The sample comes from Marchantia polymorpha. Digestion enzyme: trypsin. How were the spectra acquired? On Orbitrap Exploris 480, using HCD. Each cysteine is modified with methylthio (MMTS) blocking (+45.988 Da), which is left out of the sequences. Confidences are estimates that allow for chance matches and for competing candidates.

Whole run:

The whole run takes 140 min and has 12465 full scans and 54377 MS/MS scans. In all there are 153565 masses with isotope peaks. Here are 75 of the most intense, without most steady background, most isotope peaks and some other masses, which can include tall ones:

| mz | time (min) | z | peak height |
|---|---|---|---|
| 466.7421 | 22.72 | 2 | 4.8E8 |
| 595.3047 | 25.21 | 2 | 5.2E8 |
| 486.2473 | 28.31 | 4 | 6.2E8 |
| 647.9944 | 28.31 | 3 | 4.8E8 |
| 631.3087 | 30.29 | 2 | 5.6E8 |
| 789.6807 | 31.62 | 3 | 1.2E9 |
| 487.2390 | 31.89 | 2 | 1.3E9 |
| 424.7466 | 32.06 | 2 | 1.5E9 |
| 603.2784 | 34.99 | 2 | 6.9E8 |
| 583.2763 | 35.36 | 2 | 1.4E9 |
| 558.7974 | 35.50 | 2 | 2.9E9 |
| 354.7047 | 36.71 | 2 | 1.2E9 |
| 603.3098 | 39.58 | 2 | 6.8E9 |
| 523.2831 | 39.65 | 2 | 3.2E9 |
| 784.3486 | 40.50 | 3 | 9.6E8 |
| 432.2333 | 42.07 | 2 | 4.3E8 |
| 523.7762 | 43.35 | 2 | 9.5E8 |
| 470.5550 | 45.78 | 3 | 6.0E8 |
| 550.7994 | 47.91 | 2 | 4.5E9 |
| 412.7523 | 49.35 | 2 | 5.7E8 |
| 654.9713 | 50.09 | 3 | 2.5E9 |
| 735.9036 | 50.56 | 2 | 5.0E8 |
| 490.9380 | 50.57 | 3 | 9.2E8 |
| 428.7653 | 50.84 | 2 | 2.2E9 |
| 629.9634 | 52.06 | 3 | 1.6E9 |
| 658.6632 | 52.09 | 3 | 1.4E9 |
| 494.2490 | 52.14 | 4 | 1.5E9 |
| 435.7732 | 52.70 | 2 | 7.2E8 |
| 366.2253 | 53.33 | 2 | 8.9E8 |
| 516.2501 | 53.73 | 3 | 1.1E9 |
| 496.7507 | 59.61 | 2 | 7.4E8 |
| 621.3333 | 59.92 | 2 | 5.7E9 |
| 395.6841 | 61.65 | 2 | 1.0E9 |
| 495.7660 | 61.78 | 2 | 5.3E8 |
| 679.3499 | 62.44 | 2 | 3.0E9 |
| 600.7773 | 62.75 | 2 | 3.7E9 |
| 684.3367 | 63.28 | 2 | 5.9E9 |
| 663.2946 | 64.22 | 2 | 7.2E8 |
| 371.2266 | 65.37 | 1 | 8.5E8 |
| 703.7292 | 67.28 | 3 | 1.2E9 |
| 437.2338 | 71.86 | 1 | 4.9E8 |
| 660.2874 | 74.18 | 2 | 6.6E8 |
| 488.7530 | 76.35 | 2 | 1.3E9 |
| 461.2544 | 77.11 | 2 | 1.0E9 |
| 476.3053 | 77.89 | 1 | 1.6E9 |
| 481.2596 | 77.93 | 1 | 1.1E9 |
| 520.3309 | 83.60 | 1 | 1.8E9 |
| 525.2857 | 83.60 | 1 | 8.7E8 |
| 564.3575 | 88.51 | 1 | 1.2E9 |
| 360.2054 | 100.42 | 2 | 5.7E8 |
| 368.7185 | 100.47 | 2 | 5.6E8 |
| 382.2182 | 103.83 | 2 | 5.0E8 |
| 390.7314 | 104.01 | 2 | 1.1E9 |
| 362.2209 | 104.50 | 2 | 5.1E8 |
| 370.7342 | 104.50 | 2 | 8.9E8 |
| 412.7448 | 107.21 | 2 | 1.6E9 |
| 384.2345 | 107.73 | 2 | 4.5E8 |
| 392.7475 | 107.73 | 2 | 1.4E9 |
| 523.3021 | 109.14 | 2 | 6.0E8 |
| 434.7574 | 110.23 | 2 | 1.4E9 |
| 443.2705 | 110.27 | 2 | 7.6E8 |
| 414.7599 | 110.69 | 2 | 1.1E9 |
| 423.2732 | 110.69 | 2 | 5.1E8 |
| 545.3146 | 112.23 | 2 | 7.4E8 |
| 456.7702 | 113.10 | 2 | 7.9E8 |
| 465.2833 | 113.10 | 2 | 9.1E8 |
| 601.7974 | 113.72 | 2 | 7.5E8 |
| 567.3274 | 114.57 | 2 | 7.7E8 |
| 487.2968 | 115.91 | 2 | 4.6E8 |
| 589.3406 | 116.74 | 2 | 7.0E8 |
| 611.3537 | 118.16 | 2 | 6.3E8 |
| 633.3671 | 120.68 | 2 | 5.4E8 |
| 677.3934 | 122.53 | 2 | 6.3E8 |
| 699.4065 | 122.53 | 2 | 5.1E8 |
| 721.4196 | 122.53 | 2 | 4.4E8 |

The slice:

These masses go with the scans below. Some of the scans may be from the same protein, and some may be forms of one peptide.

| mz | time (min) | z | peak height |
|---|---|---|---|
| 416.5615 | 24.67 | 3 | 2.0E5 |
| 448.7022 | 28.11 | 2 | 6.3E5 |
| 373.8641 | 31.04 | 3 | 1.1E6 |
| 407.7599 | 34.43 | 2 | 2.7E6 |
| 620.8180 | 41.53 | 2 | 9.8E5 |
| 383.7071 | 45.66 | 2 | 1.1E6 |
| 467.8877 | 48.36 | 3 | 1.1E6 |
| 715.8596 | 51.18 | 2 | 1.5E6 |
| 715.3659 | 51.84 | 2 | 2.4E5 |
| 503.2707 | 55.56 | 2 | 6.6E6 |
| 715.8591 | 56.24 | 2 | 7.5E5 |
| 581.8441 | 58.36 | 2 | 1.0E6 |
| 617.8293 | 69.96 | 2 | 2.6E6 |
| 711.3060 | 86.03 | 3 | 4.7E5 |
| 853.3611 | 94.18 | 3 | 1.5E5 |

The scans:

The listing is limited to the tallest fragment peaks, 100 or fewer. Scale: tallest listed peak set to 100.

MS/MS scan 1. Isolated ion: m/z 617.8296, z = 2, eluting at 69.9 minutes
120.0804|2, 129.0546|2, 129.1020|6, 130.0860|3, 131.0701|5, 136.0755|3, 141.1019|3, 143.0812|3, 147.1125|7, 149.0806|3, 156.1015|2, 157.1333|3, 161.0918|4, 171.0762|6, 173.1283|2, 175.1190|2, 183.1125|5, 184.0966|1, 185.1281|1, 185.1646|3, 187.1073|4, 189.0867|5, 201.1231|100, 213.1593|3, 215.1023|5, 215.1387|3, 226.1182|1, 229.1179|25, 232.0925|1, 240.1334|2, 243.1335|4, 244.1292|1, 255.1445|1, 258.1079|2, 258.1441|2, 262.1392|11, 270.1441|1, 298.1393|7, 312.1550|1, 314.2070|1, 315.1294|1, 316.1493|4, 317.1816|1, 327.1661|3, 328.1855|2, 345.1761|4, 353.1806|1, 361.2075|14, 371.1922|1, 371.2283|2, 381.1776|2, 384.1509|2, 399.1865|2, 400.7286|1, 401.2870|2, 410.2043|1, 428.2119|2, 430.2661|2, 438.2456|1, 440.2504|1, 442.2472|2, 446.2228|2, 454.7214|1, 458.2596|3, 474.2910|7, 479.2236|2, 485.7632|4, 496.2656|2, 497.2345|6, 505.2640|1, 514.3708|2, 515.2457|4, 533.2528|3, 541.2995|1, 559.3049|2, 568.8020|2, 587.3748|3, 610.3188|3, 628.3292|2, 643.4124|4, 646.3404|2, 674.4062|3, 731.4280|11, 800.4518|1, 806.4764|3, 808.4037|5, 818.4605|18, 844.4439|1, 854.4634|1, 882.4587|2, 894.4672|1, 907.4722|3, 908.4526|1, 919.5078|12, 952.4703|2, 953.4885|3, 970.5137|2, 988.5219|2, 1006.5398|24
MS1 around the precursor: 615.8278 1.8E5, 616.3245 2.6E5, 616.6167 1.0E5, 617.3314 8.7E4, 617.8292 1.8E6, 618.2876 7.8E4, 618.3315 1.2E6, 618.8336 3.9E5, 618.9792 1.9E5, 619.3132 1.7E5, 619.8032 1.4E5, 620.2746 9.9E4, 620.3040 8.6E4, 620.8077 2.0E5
Annotated peaks:
y1 +K 147.1125
y2 +D 262.1392
y3 +V 361.2075
y4 +I 474.2910
y5 +L 587.3748
y6 +S 674.4062
y7 +G 731.4280
y8 +S 818.4605
y9 +T 919.5078
y10 +S 1006.5398
b2 +DL 229.1179
b3 +S 316.1493
y1-H2O 129.1020
y1-NH3 130.0860
y2-H2O 244.1292
y8-H2O 800.4518
y8-H2O^2 400.7286
y10-H2O 988.5219
b3-H2O 298.1393
b4-H2O 399.1865
a2 201.1231
int ST-CO 161.0918
int ST-H2O 171.0762
int IV-CO 185.1646
int VD-CO 187.1073
int ST 189.0867
int IV 213.1593
int VD 215.1023
int SGS 232.0925
int GSL-H2O 240.1334
int GSL 258.1441
int SLI 314.2070
int IVD 328.1855
int SGSL 345.1761
int GSLI 371.2283
Proposed peptide: DLSTSGSLIVDK
Confidence in the match: 99%
Other candidates: none

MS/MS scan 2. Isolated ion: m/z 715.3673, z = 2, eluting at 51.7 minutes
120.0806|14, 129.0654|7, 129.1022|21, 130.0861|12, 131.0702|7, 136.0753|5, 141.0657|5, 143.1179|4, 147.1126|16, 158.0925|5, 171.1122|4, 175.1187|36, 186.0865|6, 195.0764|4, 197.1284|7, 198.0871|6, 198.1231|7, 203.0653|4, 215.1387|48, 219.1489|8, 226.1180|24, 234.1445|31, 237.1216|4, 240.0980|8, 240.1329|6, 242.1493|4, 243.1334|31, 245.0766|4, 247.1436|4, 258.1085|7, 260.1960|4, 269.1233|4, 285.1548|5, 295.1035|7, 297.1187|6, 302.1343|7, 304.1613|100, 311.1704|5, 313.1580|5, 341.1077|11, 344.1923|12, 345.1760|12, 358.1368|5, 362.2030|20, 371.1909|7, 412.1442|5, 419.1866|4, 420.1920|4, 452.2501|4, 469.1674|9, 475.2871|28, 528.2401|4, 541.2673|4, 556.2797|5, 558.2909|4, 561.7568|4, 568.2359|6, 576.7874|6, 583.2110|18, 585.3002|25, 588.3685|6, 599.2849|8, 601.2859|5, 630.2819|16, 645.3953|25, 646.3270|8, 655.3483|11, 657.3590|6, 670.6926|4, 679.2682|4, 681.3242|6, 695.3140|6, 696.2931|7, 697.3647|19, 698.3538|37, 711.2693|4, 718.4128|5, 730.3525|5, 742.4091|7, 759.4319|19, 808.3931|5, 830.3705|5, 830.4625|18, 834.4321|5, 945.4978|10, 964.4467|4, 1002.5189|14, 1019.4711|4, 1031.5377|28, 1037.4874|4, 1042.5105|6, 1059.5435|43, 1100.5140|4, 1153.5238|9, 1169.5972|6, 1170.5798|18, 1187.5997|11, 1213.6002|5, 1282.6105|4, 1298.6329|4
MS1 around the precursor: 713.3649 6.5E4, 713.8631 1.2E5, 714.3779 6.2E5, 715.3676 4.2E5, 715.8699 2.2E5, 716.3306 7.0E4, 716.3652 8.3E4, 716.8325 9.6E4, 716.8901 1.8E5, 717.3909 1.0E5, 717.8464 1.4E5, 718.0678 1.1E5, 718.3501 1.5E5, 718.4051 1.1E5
Annotated peaks:
y1 +K 147.1126
y2 +S 234.1445
y3 +Q 362.2030
y4 +L 475.2871
y5 +L 588.3685
y6 +G 645.3953
y7 +N 759.4319
y9 +DA 945.4978
y10 +G 1002.5189
y11 +G 1059.5435
y12 +Q 1187.5997
b2 +IE 243.1334
b3 +Q 371.1909
y1-H2O 129.1022
y1-NH3 130.0861
y3-H2O 344.1923
y3-NH3 345.1760
y7-NH3 742.4091
y11-NH3 1042.5105
y12-H2O 1169.5972
y12-NH3 1170.5798
y12-H2O^2 585.3002
y13-H2O 1298.6329
a2 215.1387
int NGL 285.1548
int QGGD 358.1368
Proposed peptide: IEQGGDANGLLQSK
Confidence in the match: 99%
Other candidates: none

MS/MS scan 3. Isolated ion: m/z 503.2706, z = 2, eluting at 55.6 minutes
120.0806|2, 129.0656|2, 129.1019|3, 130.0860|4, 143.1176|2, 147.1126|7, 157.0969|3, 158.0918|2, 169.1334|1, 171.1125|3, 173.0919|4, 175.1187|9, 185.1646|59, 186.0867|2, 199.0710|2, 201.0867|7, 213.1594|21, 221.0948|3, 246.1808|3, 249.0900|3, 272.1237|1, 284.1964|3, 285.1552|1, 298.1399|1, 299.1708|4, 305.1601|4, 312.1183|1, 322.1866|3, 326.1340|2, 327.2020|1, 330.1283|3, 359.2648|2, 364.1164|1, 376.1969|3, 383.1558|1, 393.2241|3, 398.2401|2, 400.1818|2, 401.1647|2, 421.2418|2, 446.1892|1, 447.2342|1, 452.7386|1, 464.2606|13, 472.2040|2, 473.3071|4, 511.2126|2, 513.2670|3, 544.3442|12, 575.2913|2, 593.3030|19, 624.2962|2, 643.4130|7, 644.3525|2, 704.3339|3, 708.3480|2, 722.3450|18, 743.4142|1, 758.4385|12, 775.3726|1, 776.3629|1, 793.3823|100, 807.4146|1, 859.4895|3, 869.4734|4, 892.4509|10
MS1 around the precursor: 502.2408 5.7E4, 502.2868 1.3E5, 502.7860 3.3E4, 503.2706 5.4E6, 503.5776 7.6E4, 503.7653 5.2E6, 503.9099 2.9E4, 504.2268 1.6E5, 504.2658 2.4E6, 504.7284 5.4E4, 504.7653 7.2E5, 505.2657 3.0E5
Annotated peaks:
y1 +R 175.1187
y2 +F 322.1866
y3 +A 393.2241
y4 +A 464.2606
y5 +E 593.3030
y6 +E 722.3450
y7 +A 793.3823
y8 +V 892.4509
b2 +LV 213.1594
b3 +A 284.1964
y1-NH3 158.0918
y2-NH3 305.1601
y3-NH3 376.1969
y4-NH3 447.2342
y5-H2O 575.2913
y6-H2O 704.3339
y7-H2O 775.3726
y7-NH3 776.3629
a2 185.1646
int VA-CO 143.1176
int VA 171.1125
int AE-CO 173.0919
int AE 201.0867
int EAA 272.1237
int AEE-H2O 312.1183
int AEE 330.1283
int AEEA 401.1647
imm(F) 120.0806
Proposed peptide: LVAEEAAFR
Confidence in the match: 99%
Other candidates: none

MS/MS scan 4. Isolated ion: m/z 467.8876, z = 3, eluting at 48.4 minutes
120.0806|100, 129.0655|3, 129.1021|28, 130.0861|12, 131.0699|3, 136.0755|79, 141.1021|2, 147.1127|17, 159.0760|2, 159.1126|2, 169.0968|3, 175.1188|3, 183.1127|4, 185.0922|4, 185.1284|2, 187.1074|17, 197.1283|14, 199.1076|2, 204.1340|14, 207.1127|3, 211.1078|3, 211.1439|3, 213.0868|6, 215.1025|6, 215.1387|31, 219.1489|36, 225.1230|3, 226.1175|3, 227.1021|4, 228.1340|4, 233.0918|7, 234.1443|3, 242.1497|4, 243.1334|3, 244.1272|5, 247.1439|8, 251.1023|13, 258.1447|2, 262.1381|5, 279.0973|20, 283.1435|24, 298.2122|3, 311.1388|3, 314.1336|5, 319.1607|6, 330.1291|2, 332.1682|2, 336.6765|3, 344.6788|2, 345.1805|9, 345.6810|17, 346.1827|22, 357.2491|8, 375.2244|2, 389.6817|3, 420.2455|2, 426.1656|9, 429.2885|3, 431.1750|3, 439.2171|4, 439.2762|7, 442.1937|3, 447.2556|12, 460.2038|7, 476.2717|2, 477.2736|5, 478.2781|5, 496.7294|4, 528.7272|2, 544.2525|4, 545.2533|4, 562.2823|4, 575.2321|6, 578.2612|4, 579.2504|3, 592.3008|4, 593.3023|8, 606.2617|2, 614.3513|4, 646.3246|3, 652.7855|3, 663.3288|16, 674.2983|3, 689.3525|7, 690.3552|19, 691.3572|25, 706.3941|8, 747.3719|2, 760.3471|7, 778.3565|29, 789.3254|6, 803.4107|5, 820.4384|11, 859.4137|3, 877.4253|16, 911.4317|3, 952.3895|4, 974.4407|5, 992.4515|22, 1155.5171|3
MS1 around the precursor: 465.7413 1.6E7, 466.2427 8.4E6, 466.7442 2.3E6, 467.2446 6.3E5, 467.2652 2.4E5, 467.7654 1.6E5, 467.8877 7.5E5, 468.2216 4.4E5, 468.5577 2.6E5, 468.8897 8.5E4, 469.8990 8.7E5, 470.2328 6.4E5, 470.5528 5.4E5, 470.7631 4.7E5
Annotated peaks:
y1 +K 147.1127
y2 +G 204.1340
y3 +D 319.1607
y4 +K 447.2556
y5 +D 562.2823
y6 +T 663.3288
y6^2 332.1682
y7 +D 778.3565
y7^2 389.6817
y8 +V 877.4253
y8^2 439.2171
y9 +D 992.4515
y9^2 496.7294
y10 +Y 1155.5171
y10^2 578.2612
b2 +VF 247.1439
y1-H2O 129.1021
y1-NH3 130.0861
y2-NH3 187.1074
y5-NH3 545.2533
y7-H2O 760.3471
y8-H2O 859.4137
y9-H2O 974.4407
a2 219.1489
int DV 215.1025
int DK 244.1272
int YD-CO 251.1023
int YD 279.0973
int FY-CO 283.1435
int FY 311.1388
int DVD 330.1291
int FYD 426.1656
int DVDT 431.1750
int DTDK 460.2038
imm(F) 120.0806
imm(Y) 136.0755
Proposed peptide: VFYDVDTDKDGK
Confidence in the match: 99%
Other candidates: none

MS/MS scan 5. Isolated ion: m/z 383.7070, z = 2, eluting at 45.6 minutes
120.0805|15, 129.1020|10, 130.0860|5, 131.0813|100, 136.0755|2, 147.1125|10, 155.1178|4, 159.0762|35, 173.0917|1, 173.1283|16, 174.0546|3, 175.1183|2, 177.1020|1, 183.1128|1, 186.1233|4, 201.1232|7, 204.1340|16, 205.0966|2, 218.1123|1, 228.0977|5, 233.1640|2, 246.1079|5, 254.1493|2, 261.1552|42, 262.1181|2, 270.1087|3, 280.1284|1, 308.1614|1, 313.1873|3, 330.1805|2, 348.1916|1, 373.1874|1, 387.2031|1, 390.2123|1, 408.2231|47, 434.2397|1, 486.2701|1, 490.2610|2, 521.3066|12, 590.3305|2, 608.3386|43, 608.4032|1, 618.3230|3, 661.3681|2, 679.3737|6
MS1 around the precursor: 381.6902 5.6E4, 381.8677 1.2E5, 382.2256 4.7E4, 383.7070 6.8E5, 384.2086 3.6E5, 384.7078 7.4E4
Annotated peaks:
y1 +K 147.1125
y2 +G 204.1340
y3 +G 261.1552
y4 +F 408.2231
y5 +L 521.3066
y6 +S 608.3386
y7 +A 679.3737
b2 +SA 159.0762
b3 +S 246.1079
y1-H2O 129.1020
y1-NH3 130.0860
y2-H2O 186.1233
y4-H2O 390.2123
y6-H2O 590.3305
y7-H2O 661.3681
b3-H2O 228.0977
a2 131.0813
a3 218.1123
int SL-CO 173.1283
int FG-CO 177.1020
int SL-H2O 183.1128
int SL 201.1232
int FG 205.0966
int FGG 262.1181
int SLF-H2O 330.1805
int SLF 348.1916
imm(F) 120.0805
Proposed peptide: SASLFGGK
Confidence in the match: 99%
Other candidates: none

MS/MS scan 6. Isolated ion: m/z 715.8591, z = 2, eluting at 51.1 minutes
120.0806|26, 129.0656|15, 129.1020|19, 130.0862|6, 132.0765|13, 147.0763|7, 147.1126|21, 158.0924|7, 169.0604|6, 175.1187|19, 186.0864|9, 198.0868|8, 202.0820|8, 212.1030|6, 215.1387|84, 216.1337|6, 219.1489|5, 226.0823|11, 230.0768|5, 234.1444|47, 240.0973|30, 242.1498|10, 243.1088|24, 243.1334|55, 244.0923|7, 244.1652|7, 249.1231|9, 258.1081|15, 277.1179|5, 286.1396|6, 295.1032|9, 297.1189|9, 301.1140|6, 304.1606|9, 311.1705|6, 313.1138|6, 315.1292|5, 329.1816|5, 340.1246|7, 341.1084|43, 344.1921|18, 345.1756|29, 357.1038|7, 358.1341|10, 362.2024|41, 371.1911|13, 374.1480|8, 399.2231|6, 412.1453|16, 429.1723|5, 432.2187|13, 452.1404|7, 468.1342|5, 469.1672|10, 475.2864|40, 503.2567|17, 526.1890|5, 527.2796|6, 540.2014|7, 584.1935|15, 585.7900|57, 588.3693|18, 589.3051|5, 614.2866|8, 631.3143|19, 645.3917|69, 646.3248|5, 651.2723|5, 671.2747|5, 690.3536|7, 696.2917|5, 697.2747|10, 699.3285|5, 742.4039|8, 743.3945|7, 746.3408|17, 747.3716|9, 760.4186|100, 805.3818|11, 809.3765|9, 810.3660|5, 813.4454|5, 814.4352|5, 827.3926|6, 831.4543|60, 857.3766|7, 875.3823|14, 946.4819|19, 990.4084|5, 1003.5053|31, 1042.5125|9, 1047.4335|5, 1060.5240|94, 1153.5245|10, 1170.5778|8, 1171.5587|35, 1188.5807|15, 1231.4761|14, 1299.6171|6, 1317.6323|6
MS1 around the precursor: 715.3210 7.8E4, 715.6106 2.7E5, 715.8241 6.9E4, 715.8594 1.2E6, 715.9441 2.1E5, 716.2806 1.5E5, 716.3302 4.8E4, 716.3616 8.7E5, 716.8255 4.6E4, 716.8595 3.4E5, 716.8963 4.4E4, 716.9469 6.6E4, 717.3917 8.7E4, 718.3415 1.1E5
Relative to scan 2, the neutral mass is about 0.98 Da heavier. Shared peaks include scan 2's b2, b3, y1, y2, y3, y4, y5 and y6. Moved by the same mass: scan 2's y7 to 760.4186, y9 to 946.4819, y10 to 1003.5053, y11 to 1060.5240, y12 to 1188.5807.
Annotated peaks:
y1 +K 147.1126
y2 +S 234.1444
y3 +Q 362.2024
y4 +L 475.2864
y5 +L 588.3693
y6 +G 645.3917
y7 +N(deam) 760.4186
y8 +A 831.4543
y9 +D 946.4819
y10 +G 1003.5053
y11 +G 1060.5240
y12 +Q 1188.5807
y13 +E 1317.6323
b2 +IE 243.1334
b3 +Q 371.1911
y1-H2O 129.1020
y1-NH3 130.0862
y2-H2O 216.1337
y3-H2O 344.1921
y3-NH3 345.1756
y7-H2O 742.4039
y7-NH3 743.3945
y8-H2O 813.4454
y8-NH3 814.4352
y11-H2O 1042.5125
y12-H2O 1170.5778
y12-NH3 1171.5587
y12-H2O^2 585.7900
y13-H2O 1299.6171
a2 215.1387
int QG-CO 158.0924
int QG 186.0864
int GGD 230.0768
int EQ-H2O 240.0973
int LQ 242.1498
int QGG 243.1088
int GDA 244.0923
int EQ 258.1081
int N(deam)GL 286.1396
int EQG-H2O 297.1189
int GGDA 301.1140
int LQS-H2O 311.1705
int EQG 315.1292
int LQS 329.1816
int QGGD 358.1341
int N(deam)GLL 399.2231
Proposed peptide: IEQGGDAN(deam)GLLQSK
Confidence in the match: 99%
Other candidates: none

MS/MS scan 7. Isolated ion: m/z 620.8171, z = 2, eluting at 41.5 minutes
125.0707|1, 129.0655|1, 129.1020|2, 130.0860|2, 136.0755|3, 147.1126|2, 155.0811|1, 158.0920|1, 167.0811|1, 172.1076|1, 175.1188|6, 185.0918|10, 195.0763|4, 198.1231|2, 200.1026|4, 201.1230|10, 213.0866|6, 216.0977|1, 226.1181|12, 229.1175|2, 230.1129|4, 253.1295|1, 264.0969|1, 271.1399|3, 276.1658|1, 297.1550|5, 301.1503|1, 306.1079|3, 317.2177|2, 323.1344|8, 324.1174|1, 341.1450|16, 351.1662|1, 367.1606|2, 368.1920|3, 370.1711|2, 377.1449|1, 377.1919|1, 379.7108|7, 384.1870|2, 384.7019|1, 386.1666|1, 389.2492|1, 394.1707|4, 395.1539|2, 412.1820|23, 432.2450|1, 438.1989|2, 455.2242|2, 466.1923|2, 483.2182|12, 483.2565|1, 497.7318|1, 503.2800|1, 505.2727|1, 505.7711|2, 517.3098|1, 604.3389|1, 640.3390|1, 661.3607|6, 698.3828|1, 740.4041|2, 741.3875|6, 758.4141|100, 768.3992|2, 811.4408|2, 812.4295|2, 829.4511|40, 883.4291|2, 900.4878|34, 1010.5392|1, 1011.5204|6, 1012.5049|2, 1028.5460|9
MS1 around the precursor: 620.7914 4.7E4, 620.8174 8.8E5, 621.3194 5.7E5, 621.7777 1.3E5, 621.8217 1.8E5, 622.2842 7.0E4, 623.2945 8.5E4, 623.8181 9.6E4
Annotated peaks:
y1 +R 175.1188
y2 +T 276.1658
y3 +L 389.2492
y4 +Q 517.3098
y5 +S 604.3389
y6 +G 661.3607
y7 +P 758.4141
y7^2 379.7108
y8 +A 829.4511
y9 +A 900.4878
y10 +Q 1028.5460
b2 +DP 213.0866
b3 +Q 341.1450
b4 +A 412.1820
b5 +A 483.2182
y1-NH3 158.0920
y7-H2O 740.4041
y7-NH3 741.3875
y8-H2O 811.4408
y8-NH3 812.4295
y10-H2O 1010.5392
y10-NH3 1011.5204
y10-H2O^2 505.7711
b2-H2O 195.0763
b3-H2O 323.1344
b3-NH3 324.1174
b4-H2O 394.1707
b4-NH3 395.1539
b5-NH3 466.1923
a2 185.0918
a4 384.1870
a5 455.2242
int PG 155.0811
int QA-CO 172.1076
int PQ-CO 198.1231
int QA 200.1026
int SQ 216.0977
int PQ 226.1181
int QAA 271.1399
int PQA 297.1550
int PQAA 368.1920
int PGSQ 370.1711
int PGSQL 483.2565
Proposed peptide: DPQAAPGSQLTR
Confidence in the match: 99%
Other candidates: none

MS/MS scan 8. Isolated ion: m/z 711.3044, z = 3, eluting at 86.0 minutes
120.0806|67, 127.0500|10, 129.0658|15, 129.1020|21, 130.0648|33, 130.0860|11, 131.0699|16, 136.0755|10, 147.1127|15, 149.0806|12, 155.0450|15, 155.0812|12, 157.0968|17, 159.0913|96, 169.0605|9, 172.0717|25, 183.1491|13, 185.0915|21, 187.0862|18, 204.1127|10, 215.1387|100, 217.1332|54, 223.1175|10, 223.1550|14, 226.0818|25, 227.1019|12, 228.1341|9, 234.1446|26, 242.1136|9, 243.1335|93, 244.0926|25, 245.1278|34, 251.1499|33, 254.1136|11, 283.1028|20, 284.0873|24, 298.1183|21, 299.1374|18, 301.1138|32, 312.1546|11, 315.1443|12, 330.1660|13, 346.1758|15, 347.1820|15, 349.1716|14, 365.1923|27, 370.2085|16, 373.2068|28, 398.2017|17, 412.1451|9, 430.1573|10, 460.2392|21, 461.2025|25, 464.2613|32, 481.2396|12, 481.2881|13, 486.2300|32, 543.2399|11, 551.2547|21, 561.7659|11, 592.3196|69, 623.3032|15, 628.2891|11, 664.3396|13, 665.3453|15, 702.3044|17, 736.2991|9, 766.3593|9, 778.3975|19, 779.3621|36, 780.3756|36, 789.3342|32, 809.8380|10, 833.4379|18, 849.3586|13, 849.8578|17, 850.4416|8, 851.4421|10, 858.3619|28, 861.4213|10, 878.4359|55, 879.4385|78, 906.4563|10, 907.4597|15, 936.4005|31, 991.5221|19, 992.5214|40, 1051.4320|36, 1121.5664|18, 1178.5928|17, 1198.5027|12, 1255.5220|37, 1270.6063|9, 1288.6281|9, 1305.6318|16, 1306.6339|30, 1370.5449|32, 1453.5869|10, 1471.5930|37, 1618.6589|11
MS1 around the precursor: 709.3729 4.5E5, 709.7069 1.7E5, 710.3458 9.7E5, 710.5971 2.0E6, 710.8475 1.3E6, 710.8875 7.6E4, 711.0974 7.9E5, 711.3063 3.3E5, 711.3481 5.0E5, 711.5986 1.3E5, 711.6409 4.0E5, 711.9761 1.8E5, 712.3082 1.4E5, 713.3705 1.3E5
Annotated peaks:
y1 +K 147.1127
y2 +S 234.1446
y3 +D 349.1716
y4 +H 486.2300
y6 +SE 702.3044
y7 +S 789.3342
y8 +F 936.4005
y9 +D 1051.4320
y10 +F 1198.5027
y11 +G 1255.5220
y12 +D 1370.5449
y13 +T 1471.5930
y13^2 736.2991
y14 +F 1618.6589
y14^2 809.8380
y15^2 +P 858.3619
b2 +IE 243.1335
b3 +S 330.1660
y1-H2O 129.1020
y1-NH3 130.0860
y5-H2O^2 299.1374
y13-H2O 1453.5869
y15-H2O^2 849.3586
b3-H2O 312.1546
a2 215.1387
int PFT 346.1758
int PFTD 461.2025
imm(F) 120.0806
y15-H2O^2+i 849.8578
Proposed peptide: IESSPFTDGFDFSSEHDSK
Confidence in the match: 99%
Other candidates: none

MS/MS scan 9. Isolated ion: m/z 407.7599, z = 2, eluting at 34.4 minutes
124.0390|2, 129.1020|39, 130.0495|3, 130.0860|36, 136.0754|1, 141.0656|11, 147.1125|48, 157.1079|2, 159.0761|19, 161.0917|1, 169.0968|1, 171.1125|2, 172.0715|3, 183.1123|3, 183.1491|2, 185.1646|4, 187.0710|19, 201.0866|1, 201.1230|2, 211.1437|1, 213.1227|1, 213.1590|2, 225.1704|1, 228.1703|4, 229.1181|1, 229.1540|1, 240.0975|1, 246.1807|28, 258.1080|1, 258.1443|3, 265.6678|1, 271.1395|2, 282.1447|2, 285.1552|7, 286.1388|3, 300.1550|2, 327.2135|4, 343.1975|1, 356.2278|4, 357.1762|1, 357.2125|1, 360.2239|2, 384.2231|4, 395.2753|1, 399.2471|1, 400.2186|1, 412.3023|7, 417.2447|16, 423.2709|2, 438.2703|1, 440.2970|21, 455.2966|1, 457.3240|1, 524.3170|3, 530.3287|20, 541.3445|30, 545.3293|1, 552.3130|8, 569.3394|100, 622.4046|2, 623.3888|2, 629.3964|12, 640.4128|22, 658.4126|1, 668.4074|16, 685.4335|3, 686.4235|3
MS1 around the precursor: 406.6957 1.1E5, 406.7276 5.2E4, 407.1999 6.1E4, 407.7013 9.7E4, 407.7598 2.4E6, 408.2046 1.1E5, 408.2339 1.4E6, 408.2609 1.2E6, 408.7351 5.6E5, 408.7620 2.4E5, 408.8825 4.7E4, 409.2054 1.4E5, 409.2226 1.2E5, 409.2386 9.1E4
Annotated peaks:
y1 +K 147.1125
y2 +V 246.1807
y5 +GLE 545.3293
y6 +L 658.4126
b3 +RLG 327.2135
b4 +L 440.2970
b5 +E 569.3394
b6 +V 668.4074
y1-H2O 129.1020
y1-NH3 130.0860
y2-H2O 228.1703
y2-NH3 229.1540
y3-H2O 357.2125
b4-NH3 423.2709
b5-NH3 552.3130
a4 412.3023
a5 541.3445
a6 640.4128
p-NH3^2 399.2471
int LG 171.1125
int EV-CO 201.1230
int EV 229.1181
int GLE-H2O 282.1447
int GLE 300.1550
Proposed peptide: RLGLEVK
Confidence in the match: 98%
Other candidates: none

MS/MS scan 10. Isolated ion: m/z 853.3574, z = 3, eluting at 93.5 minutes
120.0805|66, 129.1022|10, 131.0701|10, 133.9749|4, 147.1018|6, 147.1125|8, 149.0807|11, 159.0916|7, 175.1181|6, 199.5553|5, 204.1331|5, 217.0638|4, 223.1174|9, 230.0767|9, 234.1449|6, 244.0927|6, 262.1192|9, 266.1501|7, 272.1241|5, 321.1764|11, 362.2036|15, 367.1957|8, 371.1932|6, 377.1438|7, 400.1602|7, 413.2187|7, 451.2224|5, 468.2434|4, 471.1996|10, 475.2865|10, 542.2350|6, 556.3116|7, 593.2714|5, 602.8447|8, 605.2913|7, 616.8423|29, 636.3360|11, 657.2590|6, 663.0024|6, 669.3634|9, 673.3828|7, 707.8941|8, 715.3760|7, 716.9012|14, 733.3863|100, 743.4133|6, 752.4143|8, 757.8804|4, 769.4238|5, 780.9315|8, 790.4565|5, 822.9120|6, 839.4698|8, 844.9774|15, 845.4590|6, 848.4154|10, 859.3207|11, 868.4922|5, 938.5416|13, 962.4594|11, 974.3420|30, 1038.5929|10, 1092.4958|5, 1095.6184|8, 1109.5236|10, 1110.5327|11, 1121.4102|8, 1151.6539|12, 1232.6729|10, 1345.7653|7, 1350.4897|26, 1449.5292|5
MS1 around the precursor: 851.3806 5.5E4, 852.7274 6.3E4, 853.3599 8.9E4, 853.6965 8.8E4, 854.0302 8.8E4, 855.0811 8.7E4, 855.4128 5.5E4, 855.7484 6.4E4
Annotated peaks:
y1 +K 147.1125
y2 +S 234.1449
y3 +S 321.1764
y4 +F 468.2434
y6 +PA 636.3360
y7 +P 733.3863
y7^2 367.1957
y8 +D 848.4154
y9 +N 962.4594
y10 +F 1109.5236
b3 +FDH 400.1602
b4 +A 471.1996
b5 +A 542.2350
b6 +D 657.2590
b8 +SD 859.3207
b9 +D 974.3420
b10 +F 1121.4102
b13 +GGD 1350.4897
b14 +V 1449.5292
y1-H2O 129.1022
y4-NH3 451.2224
y7-H2O 715.3760
y10-NH3 1092.4958
int ND 230.0767
int FN 262.1192
int PPA 266.1501
int GDV 272.1241
int FND 377.1438
int PPAF 413.2187
imm(F) 120.0805
y10+i 1110.5327
Proposed peptide: FDHAADSDDFGGDVFNDPPAFSSK
Confidence in the match: 99%
Other candidates: none

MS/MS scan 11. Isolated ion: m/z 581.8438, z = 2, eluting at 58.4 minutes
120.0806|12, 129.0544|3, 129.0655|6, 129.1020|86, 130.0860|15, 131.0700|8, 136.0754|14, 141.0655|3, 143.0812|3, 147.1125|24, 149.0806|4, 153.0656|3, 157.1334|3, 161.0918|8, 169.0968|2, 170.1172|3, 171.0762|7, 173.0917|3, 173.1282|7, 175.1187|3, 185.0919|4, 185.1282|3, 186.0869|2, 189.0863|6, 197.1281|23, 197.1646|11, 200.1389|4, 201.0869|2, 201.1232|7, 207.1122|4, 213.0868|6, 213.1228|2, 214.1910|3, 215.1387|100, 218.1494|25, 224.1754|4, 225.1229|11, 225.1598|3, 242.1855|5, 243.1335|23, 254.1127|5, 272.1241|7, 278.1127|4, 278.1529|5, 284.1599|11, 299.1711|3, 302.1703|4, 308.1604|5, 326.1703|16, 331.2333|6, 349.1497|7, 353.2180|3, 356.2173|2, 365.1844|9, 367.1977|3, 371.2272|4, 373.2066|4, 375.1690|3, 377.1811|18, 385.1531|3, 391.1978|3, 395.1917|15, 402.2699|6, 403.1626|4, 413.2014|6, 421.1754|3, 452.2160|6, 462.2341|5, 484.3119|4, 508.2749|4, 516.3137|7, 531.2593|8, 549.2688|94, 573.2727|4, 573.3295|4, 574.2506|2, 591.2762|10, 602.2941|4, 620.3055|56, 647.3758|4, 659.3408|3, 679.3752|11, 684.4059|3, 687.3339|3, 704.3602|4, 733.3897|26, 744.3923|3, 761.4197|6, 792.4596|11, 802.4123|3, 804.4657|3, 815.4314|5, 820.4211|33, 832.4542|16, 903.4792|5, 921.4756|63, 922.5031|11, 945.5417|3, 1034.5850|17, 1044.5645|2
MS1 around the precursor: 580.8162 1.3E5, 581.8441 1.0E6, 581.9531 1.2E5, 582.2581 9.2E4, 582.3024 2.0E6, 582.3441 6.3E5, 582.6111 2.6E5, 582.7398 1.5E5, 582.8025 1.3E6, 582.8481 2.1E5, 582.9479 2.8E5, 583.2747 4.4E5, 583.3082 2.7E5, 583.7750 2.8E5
Annotated peaks:
y1 +K 147.1125
y2 +A 218.1494
y3 +I 331.2333
y4 +A 402.2699
y5 +N 516.3137
y6 +Y 679.3752
y7 +L 792.4596
y9 +IE 1034.5850
b2 +KI 242.1855
b3 +E 371.2272
b4 +L 484.3119
b5 +Y 647.3758
b6 +N 761.4197
b7 +A 832.4542
b8 +I 945.5417
y1-H2O 129.1020
y1-NH3 130.0860
y2-H2O 200.1389
y2-NH3 201.1232
b2-H2O 224.1754
b2-NH3 225.1598
b3-H2O 353.2180
b6-NH3 744.3923
b7-NH3 815.4314
a2 214.1910
p-NH3^2 573.3295
int NAI 299.1711
int YNA 349.1497
int IEL 356.2173
int LYN 391.1978
int LYNA 462.2341
imm(Y) 136.0754
Proposed peptide: KIELYNAIAK
Confidence in the match: 50%
Other candidates: KLELYNAIAK (50%)
The sequence fits with Ile and with Leu.
Likely also present: EITSLAPSSMK, charge 2, m/z 582.30; its peaks: b2 243.1335, y2 278.1529, y3 365.1844, y4 452.2160, y5 549.2688, y6 620.3055, y7 733.3897, y8 820.4211

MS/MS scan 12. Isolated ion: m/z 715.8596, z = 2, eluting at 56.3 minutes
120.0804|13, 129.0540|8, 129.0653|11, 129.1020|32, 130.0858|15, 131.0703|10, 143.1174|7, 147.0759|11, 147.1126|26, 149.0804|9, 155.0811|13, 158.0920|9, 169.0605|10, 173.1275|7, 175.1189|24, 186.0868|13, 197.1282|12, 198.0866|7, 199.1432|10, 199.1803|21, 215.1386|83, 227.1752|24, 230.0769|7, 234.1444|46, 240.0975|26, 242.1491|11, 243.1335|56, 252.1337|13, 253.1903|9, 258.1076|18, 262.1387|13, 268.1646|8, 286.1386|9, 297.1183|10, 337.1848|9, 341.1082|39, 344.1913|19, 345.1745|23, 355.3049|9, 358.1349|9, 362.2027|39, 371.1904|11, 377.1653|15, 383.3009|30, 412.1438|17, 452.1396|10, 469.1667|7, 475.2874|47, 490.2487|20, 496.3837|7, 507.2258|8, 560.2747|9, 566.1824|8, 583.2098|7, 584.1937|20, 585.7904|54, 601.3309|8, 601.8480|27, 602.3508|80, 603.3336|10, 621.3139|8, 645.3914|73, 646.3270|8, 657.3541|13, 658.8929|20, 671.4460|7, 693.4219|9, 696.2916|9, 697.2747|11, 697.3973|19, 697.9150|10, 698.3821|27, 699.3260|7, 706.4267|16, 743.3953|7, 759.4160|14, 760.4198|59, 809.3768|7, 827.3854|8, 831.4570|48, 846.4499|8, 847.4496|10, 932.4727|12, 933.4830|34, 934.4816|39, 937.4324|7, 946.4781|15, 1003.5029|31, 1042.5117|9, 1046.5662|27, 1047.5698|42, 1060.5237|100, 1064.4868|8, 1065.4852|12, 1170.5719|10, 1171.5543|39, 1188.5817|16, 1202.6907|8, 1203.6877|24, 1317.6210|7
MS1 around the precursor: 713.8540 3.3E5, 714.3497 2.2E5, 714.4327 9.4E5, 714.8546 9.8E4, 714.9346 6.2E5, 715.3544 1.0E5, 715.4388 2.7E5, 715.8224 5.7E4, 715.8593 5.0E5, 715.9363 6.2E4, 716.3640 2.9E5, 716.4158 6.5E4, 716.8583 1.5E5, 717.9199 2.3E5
The same precursor as scan 6, but 5 min later. The peaks in common include that scan's y6, y7, y8, y9, y10, y11, y12 and y13.
Annotated peaks:
y1 +K 147.1126
y2 +S 234.1444
y3 +Q 362.2027
y4 +L 475.2874
y6 +GL 645.3914
y7 +N(deam) 760.4198
y8 +A 831.4570
y9 +D 946.4781
y10 +G 1003.5029
y11 +G 1060.5237
y12 +Q 1188.5817
y13 +E 1317.6210
b2 +IE 243.1335
b3 +Q 371.1904
y1-H2O 129.1020
y1-NH3 130.0858
y3-H2O 344.1913
y3-NH3 345.1745
y7-NH3 743.3953
y11-H2O 1042.5117
y12-H2O 1170.5719
y12-NH3 1171.5543
y12-H2O^2 585.7904
a2 215.1386
int QG-CO 158.0920
int QG 186.0868
int LL-CO 199.1803
int LL 227.1752
int GGD 230.0769
int EQ-H2O 240.0975
int LQ 242.1491
int EQ 258.1076
int N(deam)GL 286.1386
int QGGD 358.1349
Proposed peptide: IEQGGDAN(deam)GLLQSK
Confidence in the match: 99%
Other candidates: none

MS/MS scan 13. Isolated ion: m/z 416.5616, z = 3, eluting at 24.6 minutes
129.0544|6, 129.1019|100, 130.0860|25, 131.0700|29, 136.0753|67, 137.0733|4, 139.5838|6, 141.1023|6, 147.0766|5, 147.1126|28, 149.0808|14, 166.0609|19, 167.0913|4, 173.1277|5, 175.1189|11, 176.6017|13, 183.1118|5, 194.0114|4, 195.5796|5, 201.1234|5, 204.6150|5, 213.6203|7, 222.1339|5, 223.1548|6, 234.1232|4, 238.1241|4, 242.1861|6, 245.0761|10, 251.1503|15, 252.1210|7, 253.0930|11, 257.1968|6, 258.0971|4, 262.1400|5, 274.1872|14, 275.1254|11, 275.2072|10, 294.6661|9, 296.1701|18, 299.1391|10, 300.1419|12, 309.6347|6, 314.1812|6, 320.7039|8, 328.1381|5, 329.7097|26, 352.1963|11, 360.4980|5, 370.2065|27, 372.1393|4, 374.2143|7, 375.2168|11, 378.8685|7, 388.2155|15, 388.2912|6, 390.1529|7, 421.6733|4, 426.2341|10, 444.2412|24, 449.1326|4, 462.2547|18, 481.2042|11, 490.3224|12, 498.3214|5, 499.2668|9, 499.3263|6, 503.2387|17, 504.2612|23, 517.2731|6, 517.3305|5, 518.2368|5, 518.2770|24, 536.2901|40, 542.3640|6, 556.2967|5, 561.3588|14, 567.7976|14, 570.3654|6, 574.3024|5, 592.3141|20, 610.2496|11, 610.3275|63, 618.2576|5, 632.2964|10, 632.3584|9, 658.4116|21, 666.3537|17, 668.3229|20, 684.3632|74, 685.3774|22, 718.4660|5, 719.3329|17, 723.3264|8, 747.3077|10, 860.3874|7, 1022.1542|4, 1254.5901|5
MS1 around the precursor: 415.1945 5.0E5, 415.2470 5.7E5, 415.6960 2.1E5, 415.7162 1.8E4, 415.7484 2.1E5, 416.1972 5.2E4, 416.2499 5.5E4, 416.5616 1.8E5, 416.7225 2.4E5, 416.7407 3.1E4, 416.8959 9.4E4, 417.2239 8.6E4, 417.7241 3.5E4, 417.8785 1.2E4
Annotated peaks:
y1 +K 147.1126
y2 +K 275.2072
y3 +L 388.2912
y4 +E 517.3305
y5 +D 632.3584
y8^2 +HDL 499.2668
y9^2 +H 567.7976
y9^3 378.8685
b2 +IH 251.1503
b4 +HD 503.2387
b4^2 252.1210
b7 +LDE 860.3874
y1-H2O 129.1019
y1-NH3 130.0860
y2-H2O 257.1968
y4-H2O 499.3263
a2 223.1548
Proposed peptide: IHHDLDELKK
Confidence in the match: 90%
Other candidates: none

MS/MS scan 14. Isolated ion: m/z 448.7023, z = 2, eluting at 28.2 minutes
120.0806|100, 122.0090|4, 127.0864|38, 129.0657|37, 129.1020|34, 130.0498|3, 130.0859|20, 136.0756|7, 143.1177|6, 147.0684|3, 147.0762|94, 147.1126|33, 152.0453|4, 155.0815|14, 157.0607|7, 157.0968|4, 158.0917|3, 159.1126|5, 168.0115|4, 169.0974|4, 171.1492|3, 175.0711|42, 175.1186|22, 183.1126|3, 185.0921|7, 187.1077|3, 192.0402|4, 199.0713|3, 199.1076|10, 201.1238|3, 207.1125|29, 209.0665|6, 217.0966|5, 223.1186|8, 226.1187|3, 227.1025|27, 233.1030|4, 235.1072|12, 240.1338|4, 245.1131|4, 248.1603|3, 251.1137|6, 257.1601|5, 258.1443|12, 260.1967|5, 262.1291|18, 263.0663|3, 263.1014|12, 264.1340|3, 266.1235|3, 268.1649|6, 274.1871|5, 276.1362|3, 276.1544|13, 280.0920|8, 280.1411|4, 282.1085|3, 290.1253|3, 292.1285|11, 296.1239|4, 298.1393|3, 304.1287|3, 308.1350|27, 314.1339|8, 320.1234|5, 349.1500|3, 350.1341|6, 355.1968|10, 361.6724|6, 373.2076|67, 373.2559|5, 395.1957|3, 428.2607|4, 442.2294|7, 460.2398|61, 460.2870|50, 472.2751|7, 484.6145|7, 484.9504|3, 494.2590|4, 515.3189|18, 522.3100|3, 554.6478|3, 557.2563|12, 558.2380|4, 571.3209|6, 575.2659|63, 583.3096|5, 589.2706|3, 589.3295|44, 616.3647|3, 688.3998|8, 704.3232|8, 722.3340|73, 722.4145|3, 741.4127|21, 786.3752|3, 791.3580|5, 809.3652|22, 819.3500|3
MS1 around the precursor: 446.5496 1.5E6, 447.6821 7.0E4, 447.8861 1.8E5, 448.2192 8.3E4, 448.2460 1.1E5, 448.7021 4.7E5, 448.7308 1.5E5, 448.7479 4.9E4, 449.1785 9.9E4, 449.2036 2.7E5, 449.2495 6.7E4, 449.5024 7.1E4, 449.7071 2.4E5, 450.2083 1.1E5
Annotated peaks:
y1 +K 147.1126
y2 +E 276.1544
y3 +P 373.2076
y4 +S 460.2398
y5 +D 575.2659
y6 +F 722.3340
y6^2 361.6724
y7 +S 809.3652
b2 +SS 175.0711
y1-H2O 129.1020
y1-NH3 130.0859
y2-H2O 258.1443
y3-H2O 355.1968
y4-H2O 442.2294
y5-H2O 557.2563
y5-NH3 558.2380
y6-H2O 704.3232
y7-H2O 791.3580
b2-H2O 157.0607
b3-H2O 304.1287
a2 147.0762
int SP-CO 157.0968
int SP 185.0921
int PE-CO 199.1076
int SF-CO 207.1125
int SF-H2O 217.0966
int PE 227.1025
int SF 235.1072
int FD 263.1014
int SPE-H2O 296.1239
int SPE 314.1339
int SFD 350.1341
imm(F) 120.0806
Proposed peptide: SSFDSPEK
Confidence in the match: 99%
Other candidates: none

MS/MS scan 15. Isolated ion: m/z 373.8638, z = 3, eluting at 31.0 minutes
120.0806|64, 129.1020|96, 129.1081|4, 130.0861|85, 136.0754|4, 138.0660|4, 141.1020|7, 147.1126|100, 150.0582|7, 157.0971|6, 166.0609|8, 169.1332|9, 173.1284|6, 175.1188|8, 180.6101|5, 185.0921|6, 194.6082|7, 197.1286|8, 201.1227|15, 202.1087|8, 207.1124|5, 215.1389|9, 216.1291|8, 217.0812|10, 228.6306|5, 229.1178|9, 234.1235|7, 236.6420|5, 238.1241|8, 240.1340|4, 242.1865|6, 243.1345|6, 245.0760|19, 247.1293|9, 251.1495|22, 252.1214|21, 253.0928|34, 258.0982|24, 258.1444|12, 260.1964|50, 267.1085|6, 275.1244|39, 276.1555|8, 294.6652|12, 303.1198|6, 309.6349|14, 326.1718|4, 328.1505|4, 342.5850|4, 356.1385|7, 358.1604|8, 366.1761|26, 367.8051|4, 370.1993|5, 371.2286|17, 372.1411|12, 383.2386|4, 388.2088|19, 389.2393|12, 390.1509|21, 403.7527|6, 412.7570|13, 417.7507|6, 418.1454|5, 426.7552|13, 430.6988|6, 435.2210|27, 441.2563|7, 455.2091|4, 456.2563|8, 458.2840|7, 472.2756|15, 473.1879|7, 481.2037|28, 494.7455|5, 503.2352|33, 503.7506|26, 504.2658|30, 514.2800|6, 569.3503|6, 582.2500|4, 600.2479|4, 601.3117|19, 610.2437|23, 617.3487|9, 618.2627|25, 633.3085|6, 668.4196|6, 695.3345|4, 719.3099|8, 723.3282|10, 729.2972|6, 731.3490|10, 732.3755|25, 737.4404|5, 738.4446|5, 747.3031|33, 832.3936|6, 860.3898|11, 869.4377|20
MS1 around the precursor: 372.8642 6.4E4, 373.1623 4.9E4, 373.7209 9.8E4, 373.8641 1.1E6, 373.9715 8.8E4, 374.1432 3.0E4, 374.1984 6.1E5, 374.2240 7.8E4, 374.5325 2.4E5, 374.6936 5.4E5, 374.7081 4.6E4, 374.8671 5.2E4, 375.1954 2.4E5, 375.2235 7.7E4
Relative to scan 13, the neutral mass is about 128.09 Da lighter. The peaks in common include scan 13's b2, b4, b4^2, b7 and y1. Shifted by that mass, divided by the ion's charge: scan 13's y3 to 260.1964 (y2 here), y4 to 389.2393 (y3 here), y5 to 504.2658 (y4 here), y8^2 to 435.2210 (y7^2 here), y9^2 to 503.7506 (y8^2 here).
Annotated peaks:
y1 +K 147.1126
y2 +L 260.1964
y3 +E 389.2393
y4 +D 504.2658
y5 +L 617.3487
y6 +D 732.3755
y7 +H 869.4377
y7^2 435.2210
y8^2 +H 503.7506
b2 +IH 251.1495
b3 +H 388.2088
b3^2 194.6082
b4 +D 503.2352
b4^2 252.1214
b6 +LD 731.3490
b6^2 366.1761
b7 +E 860.3898
b7^2 430.6988
y1-H2O 129.1020
y1-NH3 130.0861
y2-H2O 242.1865
y3-H2O 371.2286
y8-H2O^2 494.7455
b3-H2O 370.1993
a7 832.3936
int LDE 358.1604
int HHD 390.1509
int DLDE 473.1879
int HDLD 481.2037
Proposed peptide: IHHDLDELK
Confidence in the match: 99%
Other candidates: none

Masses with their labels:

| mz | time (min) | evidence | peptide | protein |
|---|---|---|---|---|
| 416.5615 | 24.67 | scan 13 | IHHDLDELKK | Uncharacterized protein (A0A176VWI1) |
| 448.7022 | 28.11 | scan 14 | SSFDSPEK | Uncharacterized protein (A0A176VWI1) |
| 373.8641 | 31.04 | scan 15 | IHHDLDELK | Uncharacterized protein (A0A176VWI1) |
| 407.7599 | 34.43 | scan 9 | RLGLEVK | Uncharacterized protein (A0A176VWI1) |
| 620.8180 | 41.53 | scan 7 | DPQAAPGSQLTR | Uncharacterized protein (A0A176VWI1) |
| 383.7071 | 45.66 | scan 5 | SASLFGGK | Uncharacterized protein (A0A176VWI1) |
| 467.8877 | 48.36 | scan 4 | VFYDVDTDKDGK | Uncharacterized protein (A0A176VWI1) |
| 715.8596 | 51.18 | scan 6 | IEQGGDAN(deam)GLLQSK | Uncharacterized protein (A0A176VWI1) |
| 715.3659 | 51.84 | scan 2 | IEQGGDANGLLQSK | Uncharacterized protein (A0A176VWI1) |
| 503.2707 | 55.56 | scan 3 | LVAEEAAFR | Uncharacterized protein (A0A176VWI1) |
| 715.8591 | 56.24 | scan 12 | IEQGGDAN(deam)GLLQSK | Uncharacterized protein (A0A176VWI1) |
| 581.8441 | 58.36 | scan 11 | KIELYNAIAK (I or L uncertain) | Uncharacterized protein (A0A176VWI1) |
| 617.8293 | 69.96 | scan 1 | DLSTSGSLIVDK | Uncharacterized protein (A0A176VWI1) |
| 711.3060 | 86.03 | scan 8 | IESSPFTDGFDFSSEHDSK | Uncharacterized protein (A0A176VWI1) |
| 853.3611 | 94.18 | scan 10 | FDHAADSDDFGGDVFNDPPAFSSK | Uncharacterized protein (A0A176VWI1) |

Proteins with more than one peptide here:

- Scans 1, 2, 3, 4, 5, 6, 7, 8, 9, 10, 11, 12, 13, 14 and 15: 13 peptides of Uncharacterized protein (AXG93_48s1110, A0A176VWI1). These scans cover residues 353-364, 407-418, 677-685, 691-714, 718-727, 735-741, 817-835, 873-892, 914-937 and 1062-1069 of its 1189 residues.